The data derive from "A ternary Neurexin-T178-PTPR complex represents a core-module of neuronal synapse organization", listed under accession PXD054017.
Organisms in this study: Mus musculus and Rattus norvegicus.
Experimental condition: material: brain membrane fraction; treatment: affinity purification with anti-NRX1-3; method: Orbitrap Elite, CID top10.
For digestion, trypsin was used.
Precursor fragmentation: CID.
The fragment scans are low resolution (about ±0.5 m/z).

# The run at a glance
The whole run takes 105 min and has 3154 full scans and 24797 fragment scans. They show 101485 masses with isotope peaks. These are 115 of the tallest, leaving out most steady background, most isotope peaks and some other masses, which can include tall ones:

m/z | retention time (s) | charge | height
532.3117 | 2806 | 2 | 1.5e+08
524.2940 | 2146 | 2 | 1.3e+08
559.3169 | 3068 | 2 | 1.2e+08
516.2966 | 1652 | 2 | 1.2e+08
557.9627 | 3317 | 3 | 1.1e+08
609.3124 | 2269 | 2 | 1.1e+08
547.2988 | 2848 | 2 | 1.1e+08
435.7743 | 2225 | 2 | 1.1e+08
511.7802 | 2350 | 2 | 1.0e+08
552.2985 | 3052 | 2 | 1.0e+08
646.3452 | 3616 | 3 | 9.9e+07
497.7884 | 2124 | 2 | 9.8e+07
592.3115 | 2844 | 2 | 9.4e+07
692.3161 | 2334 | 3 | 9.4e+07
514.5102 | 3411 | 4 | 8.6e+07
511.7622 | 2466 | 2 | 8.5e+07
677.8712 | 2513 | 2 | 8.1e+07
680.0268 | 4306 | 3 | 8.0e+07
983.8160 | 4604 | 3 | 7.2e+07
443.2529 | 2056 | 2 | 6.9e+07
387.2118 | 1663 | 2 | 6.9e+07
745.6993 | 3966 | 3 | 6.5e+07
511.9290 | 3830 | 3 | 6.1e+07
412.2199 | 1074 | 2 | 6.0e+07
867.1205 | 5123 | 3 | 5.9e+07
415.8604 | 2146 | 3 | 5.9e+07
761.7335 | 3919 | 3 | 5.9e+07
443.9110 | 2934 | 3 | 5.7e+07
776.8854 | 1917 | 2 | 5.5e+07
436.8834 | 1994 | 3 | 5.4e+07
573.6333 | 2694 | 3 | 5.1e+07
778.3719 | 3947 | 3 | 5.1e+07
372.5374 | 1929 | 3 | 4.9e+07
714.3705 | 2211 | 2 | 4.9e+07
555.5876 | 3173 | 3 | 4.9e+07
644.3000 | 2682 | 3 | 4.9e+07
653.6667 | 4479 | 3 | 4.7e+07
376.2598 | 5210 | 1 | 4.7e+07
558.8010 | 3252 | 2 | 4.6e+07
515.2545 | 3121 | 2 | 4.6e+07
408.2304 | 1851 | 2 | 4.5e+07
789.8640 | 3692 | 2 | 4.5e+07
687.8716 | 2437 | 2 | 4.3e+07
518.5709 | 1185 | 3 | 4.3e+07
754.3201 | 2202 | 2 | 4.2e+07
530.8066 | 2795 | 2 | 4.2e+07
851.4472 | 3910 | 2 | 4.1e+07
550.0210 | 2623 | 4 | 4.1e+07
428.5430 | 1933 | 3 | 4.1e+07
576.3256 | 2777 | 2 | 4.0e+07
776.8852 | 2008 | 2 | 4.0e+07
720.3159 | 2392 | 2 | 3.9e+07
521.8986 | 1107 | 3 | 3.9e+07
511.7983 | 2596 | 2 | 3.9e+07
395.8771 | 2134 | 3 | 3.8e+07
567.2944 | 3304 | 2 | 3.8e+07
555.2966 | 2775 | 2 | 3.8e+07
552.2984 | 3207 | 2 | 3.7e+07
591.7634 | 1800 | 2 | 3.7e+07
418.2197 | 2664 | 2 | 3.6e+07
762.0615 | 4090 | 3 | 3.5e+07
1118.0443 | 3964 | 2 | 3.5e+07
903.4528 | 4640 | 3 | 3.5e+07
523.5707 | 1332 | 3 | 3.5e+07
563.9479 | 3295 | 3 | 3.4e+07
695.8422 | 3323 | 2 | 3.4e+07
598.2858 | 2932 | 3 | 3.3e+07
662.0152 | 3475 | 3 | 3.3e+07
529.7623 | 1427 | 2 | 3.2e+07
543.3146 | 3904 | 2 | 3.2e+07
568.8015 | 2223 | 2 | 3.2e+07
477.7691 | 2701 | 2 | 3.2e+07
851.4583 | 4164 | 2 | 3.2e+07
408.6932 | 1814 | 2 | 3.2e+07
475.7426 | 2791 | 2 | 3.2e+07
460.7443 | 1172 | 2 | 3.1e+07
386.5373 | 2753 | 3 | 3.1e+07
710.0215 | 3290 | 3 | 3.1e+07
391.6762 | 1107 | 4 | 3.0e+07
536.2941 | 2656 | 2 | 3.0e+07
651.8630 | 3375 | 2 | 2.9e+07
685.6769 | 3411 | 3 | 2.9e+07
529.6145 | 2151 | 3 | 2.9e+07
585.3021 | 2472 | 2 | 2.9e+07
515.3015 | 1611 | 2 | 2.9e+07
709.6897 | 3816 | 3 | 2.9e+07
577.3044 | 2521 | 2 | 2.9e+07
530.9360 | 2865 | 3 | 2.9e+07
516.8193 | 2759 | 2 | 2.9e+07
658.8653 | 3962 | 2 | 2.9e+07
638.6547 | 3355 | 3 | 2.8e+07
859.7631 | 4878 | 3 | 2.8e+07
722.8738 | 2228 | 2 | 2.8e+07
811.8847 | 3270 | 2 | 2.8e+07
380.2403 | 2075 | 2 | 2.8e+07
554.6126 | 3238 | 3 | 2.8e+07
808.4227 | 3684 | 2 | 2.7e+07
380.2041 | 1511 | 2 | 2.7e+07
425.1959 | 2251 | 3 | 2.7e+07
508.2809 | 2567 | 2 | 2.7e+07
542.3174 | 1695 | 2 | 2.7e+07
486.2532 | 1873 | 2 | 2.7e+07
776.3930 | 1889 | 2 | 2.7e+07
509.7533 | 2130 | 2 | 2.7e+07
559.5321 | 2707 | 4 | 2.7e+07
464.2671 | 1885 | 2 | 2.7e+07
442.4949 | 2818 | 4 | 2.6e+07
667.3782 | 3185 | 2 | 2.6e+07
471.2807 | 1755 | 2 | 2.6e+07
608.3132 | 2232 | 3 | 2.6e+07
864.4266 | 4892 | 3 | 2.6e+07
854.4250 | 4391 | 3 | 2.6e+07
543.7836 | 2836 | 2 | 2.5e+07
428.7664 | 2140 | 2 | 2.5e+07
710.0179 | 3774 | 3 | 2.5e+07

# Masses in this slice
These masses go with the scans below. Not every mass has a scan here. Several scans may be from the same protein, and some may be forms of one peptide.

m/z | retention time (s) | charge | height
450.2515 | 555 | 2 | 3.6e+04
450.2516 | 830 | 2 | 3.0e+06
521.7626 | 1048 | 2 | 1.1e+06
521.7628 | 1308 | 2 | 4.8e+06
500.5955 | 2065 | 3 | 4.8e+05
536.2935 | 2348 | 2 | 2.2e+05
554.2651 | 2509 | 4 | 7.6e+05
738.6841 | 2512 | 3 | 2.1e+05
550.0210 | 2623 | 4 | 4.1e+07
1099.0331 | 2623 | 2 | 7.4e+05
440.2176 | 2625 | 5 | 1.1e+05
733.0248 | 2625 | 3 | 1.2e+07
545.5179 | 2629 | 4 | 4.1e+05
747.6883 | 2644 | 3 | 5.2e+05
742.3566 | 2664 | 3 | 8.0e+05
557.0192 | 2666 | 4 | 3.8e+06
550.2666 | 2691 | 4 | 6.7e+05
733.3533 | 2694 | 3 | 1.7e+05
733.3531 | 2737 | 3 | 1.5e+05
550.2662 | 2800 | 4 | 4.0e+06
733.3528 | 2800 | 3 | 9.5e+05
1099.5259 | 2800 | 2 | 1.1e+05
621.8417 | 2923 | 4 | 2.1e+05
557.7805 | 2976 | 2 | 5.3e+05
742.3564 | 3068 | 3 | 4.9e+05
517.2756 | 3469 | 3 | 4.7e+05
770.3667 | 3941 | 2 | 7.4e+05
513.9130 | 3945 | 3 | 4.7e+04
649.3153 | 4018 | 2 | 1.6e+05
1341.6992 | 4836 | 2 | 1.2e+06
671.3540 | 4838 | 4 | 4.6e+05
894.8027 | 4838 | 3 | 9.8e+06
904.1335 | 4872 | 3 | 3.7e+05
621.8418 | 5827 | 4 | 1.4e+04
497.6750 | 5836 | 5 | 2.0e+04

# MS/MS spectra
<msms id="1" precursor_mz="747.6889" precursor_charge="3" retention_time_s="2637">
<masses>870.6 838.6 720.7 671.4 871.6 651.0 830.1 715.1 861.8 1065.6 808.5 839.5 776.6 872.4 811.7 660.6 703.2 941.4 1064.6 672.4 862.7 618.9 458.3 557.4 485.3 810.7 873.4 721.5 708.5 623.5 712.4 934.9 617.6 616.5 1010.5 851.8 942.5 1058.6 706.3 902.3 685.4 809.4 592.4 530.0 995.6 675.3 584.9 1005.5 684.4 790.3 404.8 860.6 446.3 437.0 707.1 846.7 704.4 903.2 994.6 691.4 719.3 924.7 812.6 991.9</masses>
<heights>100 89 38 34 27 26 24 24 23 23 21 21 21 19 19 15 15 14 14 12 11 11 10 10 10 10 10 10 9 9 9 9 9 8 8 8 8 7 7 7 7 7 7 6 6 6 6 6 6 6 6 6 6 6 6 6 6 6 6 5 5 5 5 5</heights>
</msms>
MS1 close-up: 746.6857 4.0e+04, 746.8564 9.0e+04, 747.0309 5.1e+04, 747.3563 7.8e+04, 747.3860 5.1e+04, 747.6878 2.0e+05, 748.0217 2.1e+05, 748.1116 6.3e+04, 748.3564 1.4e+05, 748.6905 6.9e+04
Peak labels:
mz,ion
1058.6,y8
651.0,y10^2
708.5,y11^2
870.6,y14^2
934.9,y15^2
712.4,b7
941.4,b9
592.4,b11^2
685.4,b12^2
860.6,b15^2
808.5,b8-H2O
942.5,b9 iso1
Sequence: GSS[Formyl]NKPLNDNQWHNVM[Oxidation]ISR
Estimated probability: 0.25
Alternative assignments: [Formyl]-GSSNKPLNDNQWHNVM[Oxidation]ISR, 0.25; GS[Formyl]SNKPLNDNQWHNVM[Oxidation]ISR, 0.25; GSSNK[Formyl]PLNDNQWHNVM[Oxidation]ISR, 0.05

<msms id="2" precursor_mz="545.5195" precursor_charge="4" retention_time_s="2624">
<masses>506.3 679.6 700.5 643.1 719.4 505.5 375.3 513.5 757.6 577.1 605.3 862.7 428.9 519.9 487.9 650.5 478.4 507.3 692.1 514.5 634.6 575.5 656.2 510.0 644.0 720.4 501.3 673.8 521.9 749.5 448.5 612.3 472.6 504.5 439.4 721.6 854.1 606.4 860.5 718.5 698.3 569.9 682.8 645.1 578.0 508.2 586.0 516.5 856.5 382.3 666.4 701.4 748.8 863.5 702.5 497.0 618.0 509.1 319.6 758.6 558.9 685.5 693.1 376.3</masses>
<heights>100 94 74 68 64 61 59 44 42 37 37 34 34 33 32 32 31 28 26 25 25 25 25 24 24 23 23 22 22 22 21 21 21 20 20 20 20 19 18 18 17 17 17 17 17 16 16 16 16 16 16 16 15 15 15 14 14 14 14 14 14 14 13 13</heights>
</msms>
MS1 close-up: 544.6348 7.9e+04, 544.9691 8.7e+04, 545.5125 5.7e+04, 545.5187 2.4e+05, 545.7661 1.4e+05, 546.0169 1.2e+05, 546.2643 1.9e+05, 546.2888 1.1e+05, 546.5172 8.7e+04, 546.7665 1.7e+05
Peak labels:
mz,ion
375.3,y3
506.3,y4
605.3,y5
719.4,y6
856.5,y7
586.0,y9^2
643.1,y10^2
700.5,y11^2
757.6,y12^2
862.7,y14^2
666.4,b7
448.5,b9^2
487.9,b13^3
428.9,y7^2 or y10^3
505.5,b10^2 or y12^3
376.3,y3 iso1
507.3,y4 iso1
606.4,y5 iso1
720.4,y6 iso1
Sequence: GS[Dehydrated]SNKPLNDNQWHNVMISR
Estimated probability: 0.40
Alternative assignments: GSS[Dehydrated]NKPLNDNQWHNVMISR, 0.40

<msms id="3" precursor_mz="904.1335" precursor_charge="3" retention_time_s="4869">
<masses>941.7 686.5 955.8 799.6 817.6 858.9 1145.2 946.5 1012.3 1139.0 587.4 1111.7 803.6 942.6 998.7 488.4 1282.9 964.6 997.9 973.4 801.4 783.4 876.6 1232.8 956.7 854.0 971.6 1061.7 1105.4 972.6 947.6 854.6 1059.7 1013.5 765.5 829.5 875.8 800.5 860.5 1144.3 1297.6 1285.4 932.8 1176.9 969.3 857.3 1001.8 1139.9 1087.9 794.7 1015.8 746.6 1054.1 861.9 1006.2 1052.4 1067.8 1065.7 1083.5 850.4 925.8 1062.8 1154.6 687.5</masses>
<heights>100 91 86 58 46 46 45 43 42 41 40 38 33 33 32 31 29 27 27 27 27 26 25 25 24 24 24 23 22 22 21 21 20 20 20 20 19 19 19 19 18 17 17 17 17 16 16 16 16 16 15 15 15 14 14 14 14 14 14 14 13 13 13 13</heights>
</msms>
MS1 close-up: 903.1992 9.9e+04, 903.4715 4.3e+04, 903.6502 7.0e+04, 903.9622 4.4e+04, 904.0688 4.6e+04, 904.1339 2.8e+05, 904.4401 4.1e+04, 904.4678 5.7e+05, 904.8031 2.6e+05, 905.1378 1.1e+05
Peak labels:
mz,ion
488.4,y4
587.4,y5
686.5,y6
799.6,y7
946.5,y8
1061.7,y9
1232.8,y11
746.6,y14^2
803.6,y15^2
941.7,y17^2
829.5,b8
1282.9,b24^2
801.4,a8
687.5,y6 iso1
800.5,y7 iso1
947.6,y8 iso1
Sequence: TTS[Formyl]LDGLILYNSGDGNDFIVVELVK
Estimated probability: 0.20
Alternative assignments: T[Formyl]TSLDGLILYNSGDGNDFIVVELVK, 0.10; TT[Formyl]SLDGLILYNSGDGNDFIVVELVK, 0.10; [Formyl]-TTSLDGLILYNSGDGNDFIVVELVK, 0.10

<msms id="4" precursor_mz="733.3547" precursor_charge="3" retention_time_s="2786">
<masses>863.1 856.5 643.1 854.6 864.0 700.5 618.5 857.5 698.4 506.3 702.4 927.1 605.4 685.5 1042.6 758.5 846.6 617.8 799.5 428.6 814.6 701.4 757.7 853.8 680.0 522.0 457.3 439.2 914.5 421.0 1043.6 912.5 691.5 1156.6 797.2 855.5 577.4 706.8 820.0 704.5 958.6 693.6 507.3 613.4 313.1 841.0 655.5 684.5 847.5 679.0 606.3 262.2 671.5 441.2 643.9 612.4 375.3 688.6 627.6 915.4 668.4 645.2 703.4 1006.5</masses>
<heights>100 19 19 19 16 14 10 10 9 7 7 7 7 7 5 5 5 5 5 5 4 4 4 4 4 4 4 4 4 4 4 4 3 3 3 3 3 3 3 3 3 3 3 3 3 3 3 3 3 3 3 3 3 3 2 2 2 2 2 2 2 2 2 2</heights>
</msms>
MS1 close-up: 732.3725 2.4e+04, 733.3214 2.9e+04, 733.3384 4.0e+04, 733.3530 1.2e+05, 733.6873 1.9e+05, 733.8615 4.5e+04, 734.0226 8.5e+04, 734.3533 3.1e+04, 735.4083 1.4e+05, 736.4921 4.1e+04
Peak labels:
mz,ion
262.2,y2
375.3,y3
506.3,y4
605.4,y5
856.5,y7
1042.6,y8
643.1,y10^2
700.5,y11^2
814.6,y13^2
863.1,y14^2
927.1,y15^2
618.5,y15^3
684.5,b7
799.5,b8
914.5,b9
1156.6,b11
912.5,b16^2
702.4,y6-NH3
457.3,b5-NH3
507.3,y4 iso1
606.3,y5 iso1
703.4,y6-NH3 iso1
857.5,y7 iso1
915.4,b9 iso1
1043.6,y8 iso1
Sequence: GSSNKPLN[Deamidated]DNQWHNVMISR
Estimated probability: 0.90
Alternative assignments: none

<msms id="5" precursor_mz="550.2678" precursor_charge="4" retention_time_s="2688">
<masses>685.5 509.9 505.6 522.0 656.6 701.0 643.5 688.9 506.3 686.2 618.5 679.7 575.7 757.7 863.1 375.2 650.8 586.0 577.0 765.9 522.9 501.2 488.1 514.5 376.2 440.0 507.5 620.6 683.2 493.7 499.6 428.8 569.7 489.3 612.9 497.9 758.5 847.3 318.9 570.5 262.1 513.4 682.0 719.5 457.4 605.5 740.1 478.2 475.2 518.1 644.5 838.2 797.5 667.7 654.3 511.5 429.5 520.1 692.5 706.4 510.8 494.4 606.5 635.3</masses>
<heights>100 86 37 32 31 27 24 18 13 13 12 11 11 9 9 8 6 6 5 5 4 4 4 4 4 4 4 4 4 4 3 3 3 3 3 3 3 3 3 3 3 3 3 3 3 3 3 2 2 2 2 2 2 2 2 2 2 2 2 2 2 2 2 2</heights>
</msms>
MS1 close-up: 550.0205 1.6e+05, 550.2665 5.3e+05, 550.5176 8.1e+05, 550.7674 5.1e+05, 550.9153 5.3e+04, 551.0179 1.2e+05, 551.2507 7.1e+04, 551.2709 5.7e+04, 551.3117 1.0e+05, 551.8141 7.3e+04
The same neutral mass as scan 4, at another charge, but 2 min earlier. A modification may sit on another residue here, which would move the fragments between the two sites. Shared peaks include that scan's y2, y3, y5, y10^2, y11^2, y14^2 and y15^3.
Peak labels:
mz,ion
262.1,y2
375.2,y3
605.5,y5
719.5,y6
522.0,y8^2
643.5,y10^2
701.0,y11^2
757.7,y12^2
863.1,y14^2
575.7,y14^3
618.5,y15^3
656.6,y16^3
685.5,y17^3
505.6,y12^3 or b10-H2O^2
679.7,y17-H2O^3 or y17-NH3^3
Sequence: GSSNKPLNDN[Deamidated]QWHNVMISR
Estimated probability: 0.65
Alternative assignments: GSSNKPLNDNQ[Deamidated]WHNVMISR, 0.20

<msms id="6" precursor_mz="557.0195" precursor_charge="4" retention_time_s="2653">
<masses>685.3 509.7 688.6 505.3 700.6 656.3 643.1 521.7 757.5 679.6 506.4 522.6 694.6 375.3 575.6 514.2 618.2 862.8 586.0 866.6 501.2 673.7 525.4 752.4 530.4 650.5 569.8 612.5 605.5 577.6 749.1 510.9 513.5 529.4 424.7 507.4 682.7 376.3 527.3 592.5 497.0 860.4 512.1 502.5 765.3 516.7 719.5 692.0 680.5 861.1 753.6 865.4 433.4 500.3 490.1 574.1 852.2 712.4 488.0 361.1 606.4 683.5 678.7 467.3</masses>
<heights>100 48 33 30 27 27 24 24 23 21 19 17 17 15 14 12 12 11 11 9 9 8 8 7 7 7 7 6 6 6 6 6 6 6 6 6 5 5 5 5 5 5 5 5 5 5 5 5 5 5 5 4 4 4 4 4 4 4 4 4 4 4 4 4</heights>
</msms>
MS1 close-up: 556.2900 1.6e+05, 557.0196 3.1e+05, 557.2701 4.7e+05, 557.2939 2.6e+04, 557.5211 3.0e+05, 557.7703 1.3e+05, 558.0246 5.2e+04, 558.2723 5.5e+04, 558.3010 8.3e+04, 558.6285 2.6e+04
Peak labels:
mz,ion
375.3,y3
719.5,y6
521.7,y8^2
586.0,y9^2
643.1,y10^2
700.6,y11^2
757.5,y12^2
505.3,y12^3
862.8,y14^2
575.6,y14^3
618.2,y15^3
656.3,y16^3
712.4,b7
685.3,b12^2 or y17^3
376.3,y3 iso1
Sequence: [Formyl]-GSSNKPLNDNQWHNVMISR
Estimated probability: 0.45
Alternative assignments: GSS[Formyl]NKPLNDNQWHNVMISR, 0.20; GS[Formyl]SNKPLNDNQWHNVMISR, 0.20

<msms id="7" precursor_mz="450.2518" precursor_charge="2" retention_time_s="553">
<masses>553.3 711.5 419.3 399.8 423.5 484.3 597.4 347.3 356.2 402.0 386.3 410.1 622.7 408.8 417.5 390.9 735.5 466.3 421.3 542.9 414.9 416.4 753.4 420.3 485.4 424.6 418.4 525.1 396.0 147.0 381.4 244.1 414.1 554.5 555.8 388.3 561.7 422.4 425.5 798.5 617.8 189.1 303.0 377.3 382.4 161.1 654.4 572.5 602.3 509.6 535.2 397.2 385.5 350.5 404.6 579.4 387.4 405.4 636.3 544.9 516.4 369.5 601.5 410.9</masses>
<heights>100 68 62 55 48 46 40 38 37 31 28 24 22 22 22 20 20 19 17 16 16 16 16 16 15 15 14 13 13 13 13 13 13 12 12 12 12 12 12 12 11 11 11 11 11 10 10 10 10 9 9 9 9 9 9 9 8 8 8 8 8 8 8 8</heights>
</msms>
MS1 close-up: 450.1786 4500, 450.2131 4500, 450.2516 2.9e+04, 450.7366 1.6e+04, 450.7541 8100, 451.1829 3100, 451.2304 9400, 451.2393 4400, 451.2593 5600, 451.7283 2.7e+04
Peak labels:
mz,ion
147.0,y1
347.3,y3
484.3,y4
597.4,y5
711.5,y6
356.2,y6^2
798.5,y7
399.8,y7^2
189.1,b2
553.3,b5
654.4,b6
753.4,b7
466.3,y4-H2O
579.4,y5-H2O
735.5,b7-H2O
161.1,a2
485.4,y4 iso1
554.5,b5 iso1
Sequence: TSNLHTVK
Estimated probability: 0.99
Alternative assignments: none

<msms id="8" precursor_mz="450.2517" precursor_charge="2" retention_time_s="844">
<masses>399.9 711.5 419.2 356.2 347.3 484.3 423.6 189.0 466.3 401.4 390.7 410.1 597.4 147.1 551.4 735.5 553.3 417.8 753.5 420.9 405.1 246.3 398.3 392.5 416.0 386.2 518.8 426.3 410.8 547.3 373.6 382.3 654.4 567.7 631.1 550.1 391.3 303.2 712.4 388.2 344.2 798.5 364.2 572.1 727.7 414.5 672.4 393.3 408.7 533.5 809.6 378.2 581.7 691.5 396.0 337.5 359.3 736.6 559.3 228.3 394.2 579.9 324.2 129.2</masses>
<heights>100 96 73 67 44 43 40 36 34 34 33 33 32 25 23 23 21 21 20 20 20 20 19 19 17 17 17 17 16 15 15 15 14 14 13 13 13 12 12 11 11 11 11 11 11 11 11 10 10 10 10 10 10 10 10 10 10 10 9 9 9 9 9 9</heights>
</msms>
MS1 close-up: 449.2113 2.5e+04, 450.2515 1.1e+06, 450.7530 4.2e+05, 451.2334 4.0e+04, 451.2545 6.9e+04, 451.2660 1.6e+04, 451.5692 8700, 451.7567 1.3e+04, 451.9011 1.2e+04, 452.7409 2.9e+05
Same precursor as scan 7, but 5 min later. The peaks in common include that scan's y1, y3, y4, y5, y6, y6^2, y7 and y7^2.
Peak labels:
mz,ion
147.1,y1
246.3,y2
347.3,y3
484.3,y4
597.4,y5
711.5,y6
356.2,y6^2
798.5,y7
399.9,y7^2
189.0,b2
303.2,b3
553.3,b5
654.4,b6
753.5,b7
129.2,y1-H2O
398.3,b4-H2O
712.4,y6 iso1
Sequence: TSNLHTVK
Estimated probability: 0.99
Alternative assignments: none

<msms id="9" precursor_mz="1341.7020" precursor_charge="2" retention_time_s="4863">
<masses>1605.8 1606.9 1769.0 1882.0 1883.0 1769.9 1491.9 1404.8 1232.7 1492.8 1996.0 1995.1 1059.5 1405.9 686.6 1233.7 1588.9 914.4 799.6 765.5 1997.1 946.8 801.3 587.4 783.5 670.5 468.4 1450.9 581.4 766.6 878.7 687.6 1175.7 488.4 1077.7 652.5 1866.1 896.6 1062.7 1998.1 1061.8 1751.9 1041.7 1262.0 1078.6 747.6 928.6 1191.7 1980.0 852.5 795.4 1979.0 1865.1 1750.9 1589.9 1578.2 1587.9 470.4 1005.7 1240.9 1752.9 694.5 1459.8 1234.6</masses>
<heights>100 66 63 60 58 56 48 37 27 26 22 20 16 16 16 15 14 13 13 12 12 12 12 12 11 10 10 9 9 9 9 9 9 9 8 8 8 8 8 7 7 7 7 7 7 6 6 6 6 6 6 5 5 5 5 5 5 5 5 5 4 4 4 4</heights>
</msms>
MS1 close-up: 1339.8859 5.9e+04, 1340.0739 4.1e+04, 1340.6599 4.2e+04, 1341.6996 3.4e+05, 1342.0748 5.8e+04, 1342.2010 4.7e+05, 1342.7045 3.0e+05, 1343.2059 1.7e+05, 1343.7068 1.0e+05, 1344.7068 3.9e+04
Peak labels:
mz,ion
488.4,y4
587.4,y5
686.6,y6
799.6,y7
946.8,y8
1061.8,y9
1175.7,y10
1232.7,y11
1404.8,y13
1491.9,y14
1605.8,y15
1769.0,y16
1882.0,y17
1995.1,y18
1240.9,y23^2
801.3,b8
914.4,b9
1077.7,b10
1191.7,b11
1450.9,b14
1997.1,b19
470.4,y4-H2O
928.6,y8-H2O
1587.9,y15-H2O
1588.9,y15-NH3
1750.9,y16-H2O
1751.9,y16-NH3
1865.1,y17-NH3
670.5,b7-H2O
783.5,b8-H2O
896.6,b9-H2O
1059.5,b10-H2O
1866.1,b18-H2O
1979.0,b19-H2O
687.6,y6 iso1
1078.6,b10 iso1
1233.7,y11 iso1
1405.9,y13 iso1
1492.8,y14 iso1
1589.9,y15-NH3 iso1
1606.9,y15 iso1
1752.9,y16-NH3 iso1
1769.9,y16 iso1
1883.0,y17 iso1
1996.0,y18 iso1
1998.1,b19 iso1
Sequence: TTSLDGLILYNSGDGNDFIVVELVK
Estimated probability: 0.99
Alternative assignments: none

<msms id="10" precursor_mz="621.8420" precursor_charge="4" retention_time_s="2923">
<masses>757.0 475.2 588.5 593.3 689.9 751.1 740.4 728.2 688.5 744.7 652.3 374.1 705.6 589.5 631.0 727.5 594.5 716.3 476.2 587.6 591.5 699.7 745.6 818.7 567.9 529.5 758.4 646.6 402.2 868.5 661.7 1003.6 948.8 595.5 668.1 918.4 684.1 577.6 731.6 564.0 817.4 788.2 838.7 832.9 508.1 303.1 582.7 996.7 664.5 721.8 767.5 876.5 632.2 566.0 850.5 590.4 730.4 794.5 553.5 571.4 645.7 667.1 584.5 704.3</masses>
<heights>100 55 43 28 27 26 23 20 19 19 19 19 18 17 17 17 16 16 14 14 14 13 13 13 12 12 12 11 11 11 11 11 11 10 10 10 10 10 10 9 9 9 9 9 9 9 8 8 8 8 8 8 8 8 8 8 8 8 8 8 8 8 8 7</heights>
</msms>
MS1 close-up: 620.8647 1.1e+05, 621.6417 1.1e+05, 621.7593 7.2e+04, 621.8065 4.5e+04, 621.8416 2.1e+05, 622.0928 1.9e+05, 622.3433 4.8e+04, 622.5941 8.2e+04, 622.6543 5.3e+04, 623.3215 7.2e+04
Peak labels:
mz,ion
303.1,y3
374.1,y4
475.2,y5
588.5,y6
716.3,y7
817.4,y8
918.4,y9
631.0,y12^2
688.5,y13^2
757.0,y21^3
868.5,b8
727.5,b13^2
476.2,y5 iso1
589.5,y6 iso1
Sequence: DTSNLHTVKIDTKITTQITAGAR
Estimated probability: 0.99
Alternative assignments: none

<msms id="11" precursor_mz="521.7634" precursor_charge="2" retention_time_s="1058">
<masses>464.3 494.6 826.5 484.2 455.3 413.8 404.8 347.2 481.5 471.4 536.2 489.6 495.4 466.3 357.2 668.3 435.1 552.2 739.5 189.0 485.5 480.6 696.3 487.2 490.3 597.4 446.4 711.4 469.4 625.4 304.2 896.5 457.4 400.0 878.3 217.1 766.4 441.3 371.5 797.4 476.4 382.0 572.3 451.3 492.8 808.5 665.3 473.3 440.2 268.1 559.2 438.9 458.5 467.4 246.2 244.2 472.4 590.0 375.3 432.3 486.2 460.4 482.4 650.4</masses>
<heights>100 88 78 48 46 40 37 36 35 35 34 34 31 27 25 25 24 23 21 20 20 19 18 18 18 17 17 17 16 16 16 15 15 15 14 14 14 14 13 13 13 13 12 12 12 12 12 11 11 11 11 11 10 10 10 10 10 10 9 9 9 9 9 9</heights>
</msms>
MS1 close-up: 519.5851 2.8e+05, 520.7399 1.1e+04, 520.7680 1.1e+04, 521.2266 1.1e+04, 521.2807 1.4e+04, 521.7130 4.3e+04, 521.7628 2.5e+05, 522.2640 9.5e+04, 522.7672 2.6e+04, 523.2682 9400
Compared with scan 7, this peptide measures about 143.02 Da heavier. Shared peaks include scan 7's y3, y4, y5 and y6. Shifted by that mass: that scan's b5 to 696.3 (b6 here), b6 to 797.4 (b7 here), b7 to 896.5 (b8 here).
Peak labels:
mz,ion
246.2,y2
347.2,y3
484.2,y4
597.4,y5
711.4,y6
826.5,y7
413.8,y7^2
464.3,y8^2
217.1,b2
559.2,b5
696.3,b6
797.4,b7
896.5,b8
466.3,y4-H2O
878.3,b8-H2O
189.0,a2
304.2,a3
467.4,y4-H2O iso1
Sequence: DTS[Formyl]NLHTVK
Estimated probability: 0.85
Alternative assignments: none

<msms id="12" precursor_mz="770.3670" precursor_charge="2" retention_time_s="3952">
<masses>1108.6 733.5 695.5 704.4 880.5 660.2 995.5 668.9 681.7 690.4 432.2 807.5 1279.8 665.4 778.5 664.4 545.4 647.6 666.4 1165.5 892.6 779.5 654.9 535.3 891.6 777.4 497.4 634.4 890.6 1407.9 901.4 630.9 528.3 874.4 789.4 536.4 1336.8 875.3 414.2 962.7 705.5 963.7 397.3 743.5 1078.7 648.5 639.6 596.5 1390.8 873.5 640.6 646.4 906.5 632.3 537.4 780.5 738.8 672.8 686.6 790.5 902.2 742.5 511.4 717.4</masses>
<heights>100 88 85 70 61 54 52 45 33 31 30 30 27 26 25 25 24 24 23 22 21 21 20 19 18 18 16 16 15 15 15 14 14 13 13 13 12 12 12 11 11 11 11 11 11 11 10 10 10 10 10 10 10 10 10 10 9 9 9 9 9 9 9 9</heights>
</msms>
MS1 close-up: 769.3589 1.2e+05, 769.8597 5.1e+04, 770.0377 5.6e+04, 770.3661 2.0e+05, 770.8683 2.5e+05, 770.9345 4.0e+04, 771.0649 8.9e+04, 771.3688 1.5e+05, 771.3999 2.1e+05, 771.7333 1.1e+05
Peak labels:
mz,ion
432.2,y5
545.4,y6
807.5,y8
906.5,y9
634.4,b5
733.5,b6
880.5,b7
995.5,b8
1108.6,b9
1165.5,b10
1279.8,b11
1336.8,b12
668.9,b12^2
704.4,b13^2
414.2,y5-H2O
528.3,y6-NH3
1390.8,b13-NH3
660.2,y7 or y12^2
Sequence: GYLHYVFDLGNGAN
Estimated probability: 0.99
Alternative assignments: none

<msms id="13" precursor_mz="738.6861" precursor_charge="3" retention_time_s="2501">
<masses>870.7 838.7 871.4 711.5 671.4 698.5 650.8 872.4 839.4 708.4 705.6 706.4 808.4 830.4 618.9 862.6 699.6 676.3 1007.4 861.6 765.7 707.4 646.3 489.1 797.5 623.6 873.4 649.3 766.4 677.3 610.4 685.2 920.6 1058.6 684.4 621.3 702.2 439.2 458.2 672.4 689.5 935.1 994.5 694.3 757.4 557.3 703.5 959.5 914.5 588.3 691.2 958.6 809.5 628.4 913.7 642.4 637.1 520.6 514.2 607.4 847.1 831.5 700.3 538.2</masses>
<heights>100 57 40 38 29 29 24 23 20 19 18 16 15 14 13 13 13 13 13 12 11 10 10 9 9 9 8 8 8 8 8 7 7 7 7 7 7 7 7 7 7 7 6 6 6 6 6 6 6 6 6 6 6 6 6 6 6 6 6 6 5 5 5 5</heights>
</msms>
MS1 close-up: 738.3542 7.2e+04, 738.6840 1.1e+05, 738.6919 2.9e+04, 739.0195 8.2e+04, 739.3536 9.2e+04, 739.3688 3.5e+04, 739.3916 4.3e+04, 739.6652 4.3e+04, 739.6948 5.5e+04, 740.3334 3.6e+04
Compared with scan 4, the neutral mass is about 15.99 Da heavier. Recurring here: that scan's b7 and b9. Moved by the same mass, divided by the ion's charge: that scan's b16^2 to 920.6, y5 to 621.3, y8 to 1058.6, y10^2 to 650.8, y11^2 to 708.4.
Peak labels:
mz,ion
621.3,y5
1058.6,y8
650.8,y10^2
708.4,y11^2
765.7,y12^2
870.7,y14^2
935.1,y15^2
684.4,b7
914.5,b9
797.5,b14^2
920.6,b16^2
Sequence: GSSNKPLN[Deamidated]DNQWHNVM[Oxidation]ISR
Estimated probability: 0.85
Alternative assignments: GSSN[Deamidated]KPLNDNQWHNVM[Oxidation]ISR, 0.05

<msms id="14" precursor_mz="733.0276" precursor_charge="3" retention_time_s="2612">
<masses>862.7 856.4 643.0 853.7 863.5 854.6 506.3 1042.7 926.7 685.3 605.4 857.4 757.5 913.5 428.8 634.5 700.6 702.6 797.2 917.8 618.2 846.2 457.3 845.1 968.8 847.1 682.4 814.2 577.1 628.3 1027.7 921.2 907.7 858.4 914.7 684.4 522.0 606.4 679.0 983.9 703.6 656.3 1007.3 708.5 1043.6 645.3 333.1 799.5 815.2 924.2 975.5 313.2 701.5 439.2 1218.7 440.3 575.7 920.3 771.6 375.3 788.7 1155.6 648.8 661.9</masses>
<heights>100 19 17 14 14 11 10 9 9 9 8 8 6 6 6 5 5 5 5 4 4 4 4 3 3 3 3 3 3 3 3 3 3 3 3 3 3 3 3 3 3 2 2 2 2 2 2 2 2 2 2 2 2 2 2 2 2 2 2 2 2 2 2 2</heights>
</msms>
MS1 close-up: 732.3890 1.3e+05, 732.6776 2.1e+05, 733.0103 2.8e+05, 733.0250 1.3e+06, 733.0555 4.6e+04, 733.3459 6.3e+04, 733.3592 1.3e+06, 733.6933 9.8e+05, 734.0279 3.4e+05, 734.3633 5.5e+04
Compared with scan 4, this peptide measures about 0.98 Da lighter. Shared peaks include that scan's y4, y5, y7, y8, y10^2, y11^2, y14^2 and y15^2.
Peak labels:
mz,ion
375.3,y3
506.3,y4
605.4,y5
856.4,y7
1042.7,y8
643.0,y10^2
700.6,y11^2
757.5,y12^2
862.7,y14^2
926.7,y15^2
685.3,y17^3
684.4,b7
913.5,b9
1155.6,b11
853.7,y14-H2O^2
606.4,y5 iso1
857.4,y7 iso1
914.7,b9 iso1
1043.6,y8 iso1
Sequence: GSSNKPLNDNQWHNVMISR
Estimated probability: 0.99
Alternative assignments: none

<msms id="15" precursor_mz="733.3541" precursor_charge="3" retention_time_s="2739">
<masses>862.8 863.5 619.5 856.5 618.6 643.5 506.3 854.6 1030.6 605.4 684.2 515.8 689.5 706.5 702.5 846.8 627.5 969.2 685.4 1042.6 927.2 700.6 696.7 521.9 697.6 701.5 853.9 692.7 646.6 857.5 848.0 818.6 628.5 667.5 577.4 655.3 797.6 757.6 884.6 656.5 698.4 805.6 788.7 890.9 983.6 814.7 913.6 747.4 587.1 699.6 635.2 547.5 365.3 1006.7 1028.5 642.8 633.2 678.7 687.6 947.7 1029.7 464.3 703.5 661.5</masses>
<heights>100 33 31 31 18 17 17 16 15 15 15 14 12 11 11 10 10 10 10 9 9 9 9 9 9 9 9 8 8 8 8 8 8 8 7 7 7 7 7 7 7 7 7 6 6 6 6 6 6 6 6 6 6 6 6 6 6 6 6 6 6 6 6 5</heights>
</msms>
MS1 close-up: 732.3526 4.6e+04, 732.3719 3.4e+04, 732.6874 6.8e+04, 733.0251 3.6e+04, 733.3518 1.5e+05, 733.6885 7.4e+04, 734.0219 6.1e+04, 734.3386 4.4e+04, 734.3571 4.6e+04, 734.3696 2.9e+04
Same precursor as scan 4. A modification may sit on another residue here, which would move the fragments between the two sites. Shared peaks include scan 4's y4, y5, y7, y8, y10^2, y14^2, y15^2 and y15^3.
Peak labels:
mz,ion
506.3,y4
605.4,y5
856.5,y7
1042.6,y8
521.9,y8^2
643.5,y10^2
862.8,y14^2
927.2,y15^2
618.6,y15^3
913.6,b9
1028.5,b10
797.6,b14^2
969.2,b17^2
646.6,b17^3
857.5,y7 iso1
Sequence: GSSNKPLNDN[Deamidated]QWHNVMISR
Estimated probability: 0.60
Alternative assignments: GSSNKPLN[Deamidated]DNQWHNVMISR, 0.20; GSSNKPLNDNQ[Deamidated]WHNVMISR, 0.10

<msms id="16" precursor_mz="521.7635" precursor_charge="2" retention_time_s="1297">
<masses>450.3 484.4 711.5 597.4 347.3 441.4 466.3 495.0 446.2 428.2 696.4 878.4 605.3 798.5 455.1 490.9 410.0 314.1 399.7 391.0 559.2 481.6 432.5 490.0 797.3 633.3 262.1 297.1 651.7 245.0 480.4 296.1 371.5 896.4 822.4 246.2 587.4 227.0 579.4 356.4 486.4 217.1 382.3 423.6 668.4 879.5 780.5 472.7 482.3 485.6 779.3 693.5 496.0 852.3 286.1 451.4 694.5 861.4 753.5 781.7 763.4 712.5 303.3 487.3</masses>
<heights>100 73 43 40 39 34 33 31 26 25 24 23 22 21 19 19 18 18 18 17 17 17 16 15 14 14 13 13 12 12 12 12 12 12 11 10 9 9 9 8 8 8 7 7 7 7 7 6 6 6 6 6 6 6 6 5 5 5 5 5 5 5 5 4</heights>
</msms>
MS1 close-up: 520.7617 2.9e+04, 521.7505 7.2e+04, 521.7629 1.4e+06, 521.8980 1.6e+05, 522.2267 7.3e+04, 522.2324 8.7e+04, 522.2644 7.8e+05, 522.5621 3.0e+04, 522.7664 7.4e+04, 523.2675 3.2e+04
The same precursor as scan 11, but 4 min later. A modification may sit on another residue here, which would move the fragments between the two sites. Shared peaks include scan 11's b5, b6, b7, b8, y3, y4, y5 and y6.
Peak labels:
mz,ion
347.3,y3
484.4,y4
597.4,y5
711.5,y6
356.4,y6^2
798.5,y7
450.3,y8^2
245.0,b2
446.2,b4
559.2,b5
696.4,b6
797.3,b7
896.4,b8
579.4,y5-H2O
693.5,y6-H2O
780.5,y7-H2O
227.0,b2-H2O
314.1,b3-H2O
428.2,b4-H2O
779.3,b7-H2O
878.4,b8-H2O
217.1,a2
712.5,y6 iso1
Sequence: [Formyl]-DTSNLHTVK
Estimated probability: 0.90
Alternative assignments: none

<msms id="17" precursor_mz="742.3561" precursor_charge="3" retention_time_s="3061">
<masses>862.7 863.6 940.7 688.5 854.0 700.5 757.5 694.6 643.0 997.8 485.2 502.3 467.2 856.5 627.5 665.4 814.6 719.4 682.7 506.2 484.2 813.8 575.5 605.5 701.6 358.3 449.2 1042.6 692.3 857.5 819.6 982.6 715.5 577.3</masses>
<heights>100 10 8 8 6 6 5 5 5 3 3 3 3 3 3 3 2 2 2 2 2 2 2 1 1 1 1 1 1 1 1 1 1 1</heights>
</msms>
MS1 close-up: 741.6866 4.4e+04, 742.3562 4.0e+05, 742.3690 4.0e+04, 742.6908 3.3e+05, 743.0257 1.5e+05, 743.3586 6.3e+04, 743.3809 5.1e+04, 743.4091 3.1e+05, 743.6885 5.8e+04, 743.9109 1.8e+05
Compared with scan 14, the neutral mass is about 27.99 Da heavier. Shared peaks include that scan's y7, y10^2, y11^2, y12^2 and y14^2. Moved by the same mass, divided by the ion's charge: scan 14's y15^2 to 940.7.
Peak labels:
mz,ion
719.4,y6
856.5,y7
643.0,y10^2
700.5,y11^2
757.5,y12^2
862.7,y14^2
940.7,y15^2
627.5,y15^3
997.8,y16^2
665.4,y16^3
502.3,b5
485.2,b5-NH3
857.5,y7 iso1
Sequence: GSSNK[Formyl]PLNDNQWHNVMISR
Estimated probability: 0.50
Alternative assignments: [Formyl]-GSSNKPLNDNQWHNVMISR, 0.30; GSS[Formyl]NKPLNDNQWHNVMISR, 0.05; GS[Formyl]SNKPLNDNQWHNVMISR, 0.05

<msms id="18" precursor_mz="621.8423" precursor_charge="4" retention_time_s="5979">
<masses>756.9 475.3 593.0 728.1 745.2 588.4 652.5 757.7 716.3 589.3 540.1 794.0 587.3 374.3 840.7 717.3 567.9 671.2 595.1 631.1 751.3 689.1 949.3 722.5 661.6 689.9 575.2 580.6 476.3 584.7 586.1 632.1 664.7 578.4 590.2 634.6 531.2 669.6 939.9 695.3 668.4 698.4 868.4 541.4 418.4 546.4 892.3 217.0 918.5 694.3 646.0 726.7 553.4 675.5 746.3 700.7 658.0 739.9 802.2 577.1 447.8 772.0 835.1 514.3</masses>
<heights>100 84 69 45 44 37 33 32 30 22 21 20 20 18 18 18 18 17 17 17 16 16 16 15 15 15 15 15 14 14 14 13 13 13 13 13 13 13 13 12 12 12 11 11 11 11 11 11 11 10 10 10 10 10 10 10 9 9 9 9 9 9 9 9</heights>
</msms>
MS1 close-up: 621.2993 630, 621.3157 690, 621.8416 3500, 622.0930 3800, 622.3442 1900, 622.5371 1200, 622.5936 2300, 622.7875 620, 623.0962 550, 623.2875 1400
Same precursor as scan 10, but 51 min later. Shared peaks include that scan's b8, y4, y5, y6, y7, y9, y12^2 and y21^3.
Peak labels:
mz,ion
374.3,y4
475.3,y5
588.4,y6
716.3,y7
918.5,y9
580.6,y11^2
631.1,y12^2
745.2,y14^2
652.5,y18^3
756.9,y21^3
217.0,b2
531.2,b5
668.4,b6
868.4,b8
949.3,b17^2
476.3,y5 iso1
717.3,y7 iso1
Sequence: DTSNLHTVKIDTKITTQITAGAR
Estimated probability: 0.99
Alternative assignments: none

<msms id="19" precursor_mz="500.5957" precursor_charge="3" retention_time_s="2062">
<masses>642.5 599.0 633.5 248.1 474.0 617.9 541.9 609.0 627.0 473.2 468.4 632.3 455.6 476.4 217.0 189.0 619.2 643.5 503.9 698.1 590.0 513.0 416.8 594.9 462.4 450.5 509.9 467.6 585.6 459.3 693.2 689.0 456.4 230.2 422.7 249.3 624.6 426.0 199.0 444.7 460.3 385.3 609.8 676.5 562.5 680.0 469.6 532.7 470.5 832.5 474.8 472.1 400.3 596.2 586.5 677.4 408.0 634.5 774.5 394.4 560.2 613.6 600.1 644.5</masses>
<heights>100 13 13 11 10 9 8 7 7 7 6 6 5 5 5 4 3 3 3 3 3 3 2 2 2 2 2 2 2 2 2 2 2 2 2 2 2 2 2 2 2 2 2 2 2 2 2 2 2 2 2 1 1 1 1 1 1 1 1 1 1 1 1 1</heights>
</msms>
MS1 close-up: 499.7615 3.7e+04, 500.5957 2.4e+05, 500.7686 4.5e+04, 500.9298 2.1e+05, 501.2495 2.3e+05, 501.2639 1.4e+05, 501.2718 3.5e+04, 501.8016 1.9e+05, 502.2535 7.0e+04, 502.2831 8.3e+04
Peak labels:
mz,ion
248.1,y2
632.3,y5
416.8,y7^2
541.9,y9^2
599.0,y10^2
642.5,y11^2
217.0,b2
627.0,b11^2
633.5,y11-H2O^2
617.9,b11-H2O^2
189.0,a2
Sequence: DTSNLHTVK[Formyl]IDTK
Estimated probability: 0.65
Alternative assignments: DTSNLHT[Formyl]VKIDTK, 0.20

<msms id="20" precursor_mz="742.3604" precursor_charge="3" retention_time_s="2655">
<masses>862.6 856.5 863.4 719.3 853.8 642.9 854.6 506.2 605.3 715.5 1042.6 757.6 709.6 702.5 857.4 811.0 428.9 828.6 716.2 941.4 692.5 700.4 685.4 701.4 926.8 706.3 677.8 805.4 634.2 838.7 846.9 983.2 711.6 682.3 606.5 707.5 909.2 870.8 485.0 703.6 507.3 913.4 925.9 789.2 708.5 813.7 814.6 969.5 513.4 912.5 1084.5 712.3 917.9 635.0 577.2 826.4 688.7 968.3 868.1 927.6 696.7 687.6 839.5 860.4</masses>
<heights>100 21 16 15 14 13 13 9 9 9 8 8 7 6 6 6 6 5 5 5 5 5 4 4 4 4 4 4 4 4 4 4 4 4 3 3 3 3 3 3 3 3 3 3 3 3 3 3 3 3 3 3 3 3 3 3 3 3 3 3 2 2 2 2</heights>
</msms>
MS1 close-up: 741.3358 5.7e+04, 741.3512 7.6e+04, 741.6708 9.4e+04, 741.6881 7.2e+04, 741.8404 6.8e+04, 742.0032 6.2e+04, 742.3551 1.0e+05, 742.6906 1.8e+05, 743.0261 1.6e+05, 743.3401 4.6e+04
Peak labels:
mz,ion
506.2,y4
605.3,y5
719.3,y6
856.5,y7
642.9,y10^2
862.6,y14^2
1084.5,y18^2
826.4,b8
941.4,b9
507.3,y4 iso1
606.5,y5 iso1
857.4,y7 iso1
Sequence: GSS[Formyl]NKPLNDNQWHNVMISR
Estimated probability: 0.35
Alternative assignments: GS[Formyl]SNKPLNDNQWHNVMISR, 0.30; [Formyl]-GSSNKPLNDNQWHNVMISR, 0.25

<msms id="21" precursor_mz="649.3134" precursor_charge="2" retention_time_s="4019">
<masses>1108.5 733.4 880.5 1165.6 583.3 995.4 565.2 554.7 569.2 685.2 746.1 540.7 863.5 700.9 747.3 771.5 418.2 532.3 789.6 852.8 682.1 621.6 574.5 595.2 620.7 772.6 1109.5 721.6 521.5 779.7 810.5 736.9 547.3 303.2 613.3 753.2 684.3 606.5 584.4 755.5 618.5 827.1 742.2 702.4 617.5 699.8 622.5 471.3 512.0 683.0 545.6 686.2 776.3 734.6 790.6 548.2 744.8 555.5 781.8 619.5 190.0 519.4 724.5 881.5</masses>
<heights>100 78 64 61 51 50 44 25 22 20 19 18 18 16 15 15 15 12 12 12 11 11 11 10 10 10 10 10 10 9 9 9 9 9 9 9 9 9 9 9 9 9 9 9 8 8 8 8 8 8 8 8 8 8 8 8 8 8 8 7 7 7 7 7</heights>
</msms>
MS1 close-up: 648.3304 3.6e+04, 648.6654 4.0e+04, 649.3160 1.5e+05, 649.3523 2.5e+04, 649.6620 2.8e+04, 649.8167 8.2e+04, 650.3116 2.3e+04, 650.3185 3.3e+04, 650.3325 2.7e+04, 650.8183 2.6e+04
Peak labels:
mz,ion
190.0,y2
303.2,y3
418.2,y4
565.2,y5
620.7,y10^2
471.3,b4
733.4,b6
880.5,b7
995.4,b8
1108.5,b9
554.7,b9^2
1165.6,b10
583.3,b10^2
881.5,b7 iso1
1109.5,b9 iso1
Sequence: GYLHYVFDLGN
Estimated probability: 0.50
Alternative assignments: GYIHYVFDLGN, 0.50

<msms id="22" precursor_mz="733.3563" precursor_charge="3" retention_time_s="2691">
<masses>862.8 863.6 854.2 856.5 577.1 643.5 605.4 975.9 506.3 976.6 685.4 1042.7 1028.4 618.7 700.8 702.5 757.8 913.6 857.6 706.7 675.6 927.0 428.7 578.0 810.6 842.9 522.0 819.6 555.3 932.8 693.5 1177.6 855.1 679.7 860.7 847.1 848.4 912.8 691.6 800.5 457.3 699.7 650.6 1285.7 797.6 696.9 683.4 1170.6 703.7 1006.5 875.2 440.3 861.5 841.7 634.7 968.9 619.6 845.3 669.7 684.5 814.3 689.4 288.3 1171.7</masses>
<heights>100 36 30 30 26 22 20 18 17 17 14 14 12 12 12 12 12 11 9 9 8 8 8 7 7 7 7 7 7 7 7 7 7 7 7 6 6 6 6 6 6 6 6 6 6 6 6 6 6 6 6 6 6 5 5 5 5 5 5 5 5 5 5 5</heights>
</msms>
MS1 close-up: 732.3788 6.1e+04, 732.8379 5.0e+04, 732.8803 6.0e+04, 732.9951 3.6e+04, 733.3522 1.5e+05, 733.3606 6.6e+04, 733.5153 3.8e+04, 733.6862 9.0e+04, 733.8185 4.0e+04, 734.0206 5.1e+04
Same precursor as scan 4, but 2 min earlier. A modification may sit on another residue here, which would move the fragments between the two sites. Shared peaks include that scan's y5, y7, y8, y10^2, y11^2, y14^2, y15^2 and y15^3.
Peak labels:
mz,ion
506.3,y4
605.4,y5
856.5,y7
1042.7,y8
522.0,y8^2
1170.6,y9
1285.7,y10
643.5,y10^2
700.8,y11^2
757.8,y12^2
862.8,y14^2
927.0,y15^2
618.7,y15^3
685.4,y17^3
913.6,b9
1028.4,b10
797.6,b14^2
847.1,b15^2
912.8,b16^2
968.9,b17^2
675.6,b18^3
702.5,y6-NH3
577.1,y9-H2O^2
854.2,y14-H2O^2
703.7,y6-NH3 iso1
857.6,y7 iso1
1171.7,y9 iso1
Sequence: GSSNKPLNDN[Deamidated]QWHNVMISR
Estimated probability: 0.90
Alternative assignments: GSSNKPLNDNQ[Deamidated]WHNVMISR, 0.05

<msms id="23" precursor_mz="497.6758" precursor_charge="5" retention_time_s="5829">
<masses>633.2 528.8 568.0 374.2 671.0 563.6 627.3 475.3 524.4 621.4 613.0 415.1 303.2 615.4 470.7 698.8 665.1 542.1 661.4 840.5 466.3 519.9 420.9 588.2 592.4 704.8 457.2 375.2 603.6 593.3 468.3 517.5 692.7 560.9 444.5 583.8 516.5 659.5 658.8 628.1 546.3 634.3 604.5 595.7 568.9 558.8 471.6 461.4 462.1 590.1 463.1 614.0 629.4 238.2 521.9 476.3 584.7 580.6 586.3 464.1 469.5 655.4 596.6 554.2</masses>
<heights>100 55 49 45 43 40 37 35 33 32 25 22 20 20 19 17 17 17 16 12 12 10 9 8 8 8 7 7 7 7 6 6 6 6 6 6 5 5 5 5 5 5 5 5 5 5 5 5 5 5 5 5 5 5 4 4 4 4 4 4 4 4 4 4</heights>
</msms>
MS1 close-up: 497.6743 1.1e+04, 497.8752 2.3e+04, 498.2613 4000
Same neutral mass as scan 18, at another charge, but 3 min earlier. Shared peaks include that scan's y4, y5 and y6.
Peak labels:
mz,ion
303.2,y3
374.2,y4
475.3,y5
588.2,y6
420.9,y12^3
613.0,b11^2
633.2,b17^3
671.0,b18^3
457.2,y5-H2O
840.5,a8
375.2,y4 iso1
476.3,y5 iso1
Sequence: DTSNLHTVKIDTKITTQITAGAR
Estimated probability: 0.90
Alternative assignments: none

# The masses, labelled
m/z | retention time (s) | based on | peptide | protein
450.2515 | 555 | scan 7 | TSNLHTVK | Nrxn1
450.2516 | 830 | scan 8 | TSNLHTVK | Nrxn1
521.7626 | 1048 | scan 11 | DTS[Formyl]NLHTVK | Nrxn1
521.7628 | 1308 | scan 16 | [Formyl]-DTSNLHTVK | Nrxn1
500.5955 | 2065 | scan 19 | DTSNLHTVK[Formyl]IDTK (site uncertain) | Nrxn1
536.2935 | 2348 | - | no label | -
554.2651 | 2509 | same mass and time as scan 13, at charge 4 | GSSNKPLN[Deamidated]DNQWHNVM[Oxidation]ISR (site uncertain) | Nrxn1
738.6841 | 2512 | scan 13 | GSSNKPLN[Deamidated]DNQWHNVM[Oxidation]ISR (site uncertain) | Nrxn1
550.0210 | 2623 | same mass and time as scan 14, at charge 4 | GSSNKPLNDNQWHNVMISR | Nrxn1
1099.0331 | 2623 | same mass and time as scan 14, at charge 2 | GSSNKPLNDNQWHNVMISR | Nrxn1
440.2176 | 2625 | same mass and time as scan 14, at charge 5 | GSSNKPLNDNQWHNVMISR | Nrxn1
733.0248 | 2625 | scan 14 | GSSNKPLNDNQWHNVMISR | Nrxn1
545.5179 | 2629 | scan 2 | GS[Dehydrated]SNKPLNDNQWHNVMISR (site uncertain) | Nrxn1
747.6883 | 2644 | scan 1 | GSS[Formyl]NKPLNDNQWHNVM[Oxidation]ISR (site uncertain) | Nrxn1
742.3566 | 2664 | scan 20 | GSS[Formyl]NKPLNDNQWHNVMISR (site uncertain) | Nrxn1
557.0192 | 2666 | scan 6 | [Formyl]-GSSNKPLNDNQWHNVMISR (site uncertain) | Nrxn1
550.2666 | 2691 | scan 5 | GSSNKPLNDN[Deamidated]QWHNVMISR (site uncertain) | Nrxn1
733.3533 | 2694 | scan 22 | GSSNKPLNDN[Deamidated]QWHNVMISR (site uncertain) | Nrxn1
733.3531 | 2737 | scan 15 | GSSNKPLNDN[Deamidated]QWHNVMISR (site uncertain) | Nrxn1
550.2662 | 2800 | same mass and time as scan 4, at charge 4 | GSSNKPLN[Deamidated]DNQWHNVMISR | Nrxn1
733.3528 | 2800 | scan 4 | GSSNKPLN[Deamidated]DNQWHNVMISR | Nrxn1
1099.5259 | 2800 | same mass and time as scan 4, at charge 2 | GSSNKPLN[Deamidated]DNQWHNVMISR | Nrxn1
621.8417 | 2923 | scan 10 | DTSNLHTVKIDTKITTQITAGAR | Nrxn1
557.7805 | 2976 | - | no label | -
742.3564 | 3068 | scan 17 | GSSNK[Formyl]PLNDNQWHNVMISR (site uncertain) | Nrxn1
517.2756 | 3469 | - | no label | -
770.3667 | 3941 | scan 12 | GYLHYVFDLGNGAN | Nrxn1
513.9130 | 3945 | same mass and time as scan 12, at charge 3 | GYLHYVFDLGNGAN | Nrxn1
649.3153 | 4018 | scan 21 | GYLHYVFDLGN (I or L uncertain) | Nrxn1 (or a close relative)
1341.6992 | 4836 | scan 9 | TTSLDGLILYNSGDGNDFIVVELVK | Nrxn1
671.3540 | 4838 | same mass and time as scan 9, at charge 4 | TTSLDGLILYNSGDGNDFIVVELVK | Nrxn1
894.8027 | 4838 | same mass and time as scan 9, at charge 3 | TTSLDGLILYNSGDGNDFIVVELVK | Nrxn1
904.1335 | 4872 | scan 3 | TTS[Formyl]LDGLILYNSGDGNDFIVVELVK (only a guess) | Nrxn1, if the peptide is right
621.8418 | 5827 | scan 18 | DTSNLHTVKIDTKITTQITAGAR | Nrxn1
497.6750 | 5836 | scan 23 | DTSNLHTVKIDTKITTQITAGAR | Nrxn1

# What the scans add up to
- Scans 1, 2, 4, 5, 6, 7, 8, 9, 10, 11, 12, 13, 14, 15, 16, 17, 18, 19, 20, 21, 22 and 23: 8 peptides of Neurexin-1 (Nrxn1, Q9CS84). These scans cover residues 942-980 and 984-1025 of its 1514 residues. 1 of the peptides could also come from a close relative. Scan 3 may belong here too.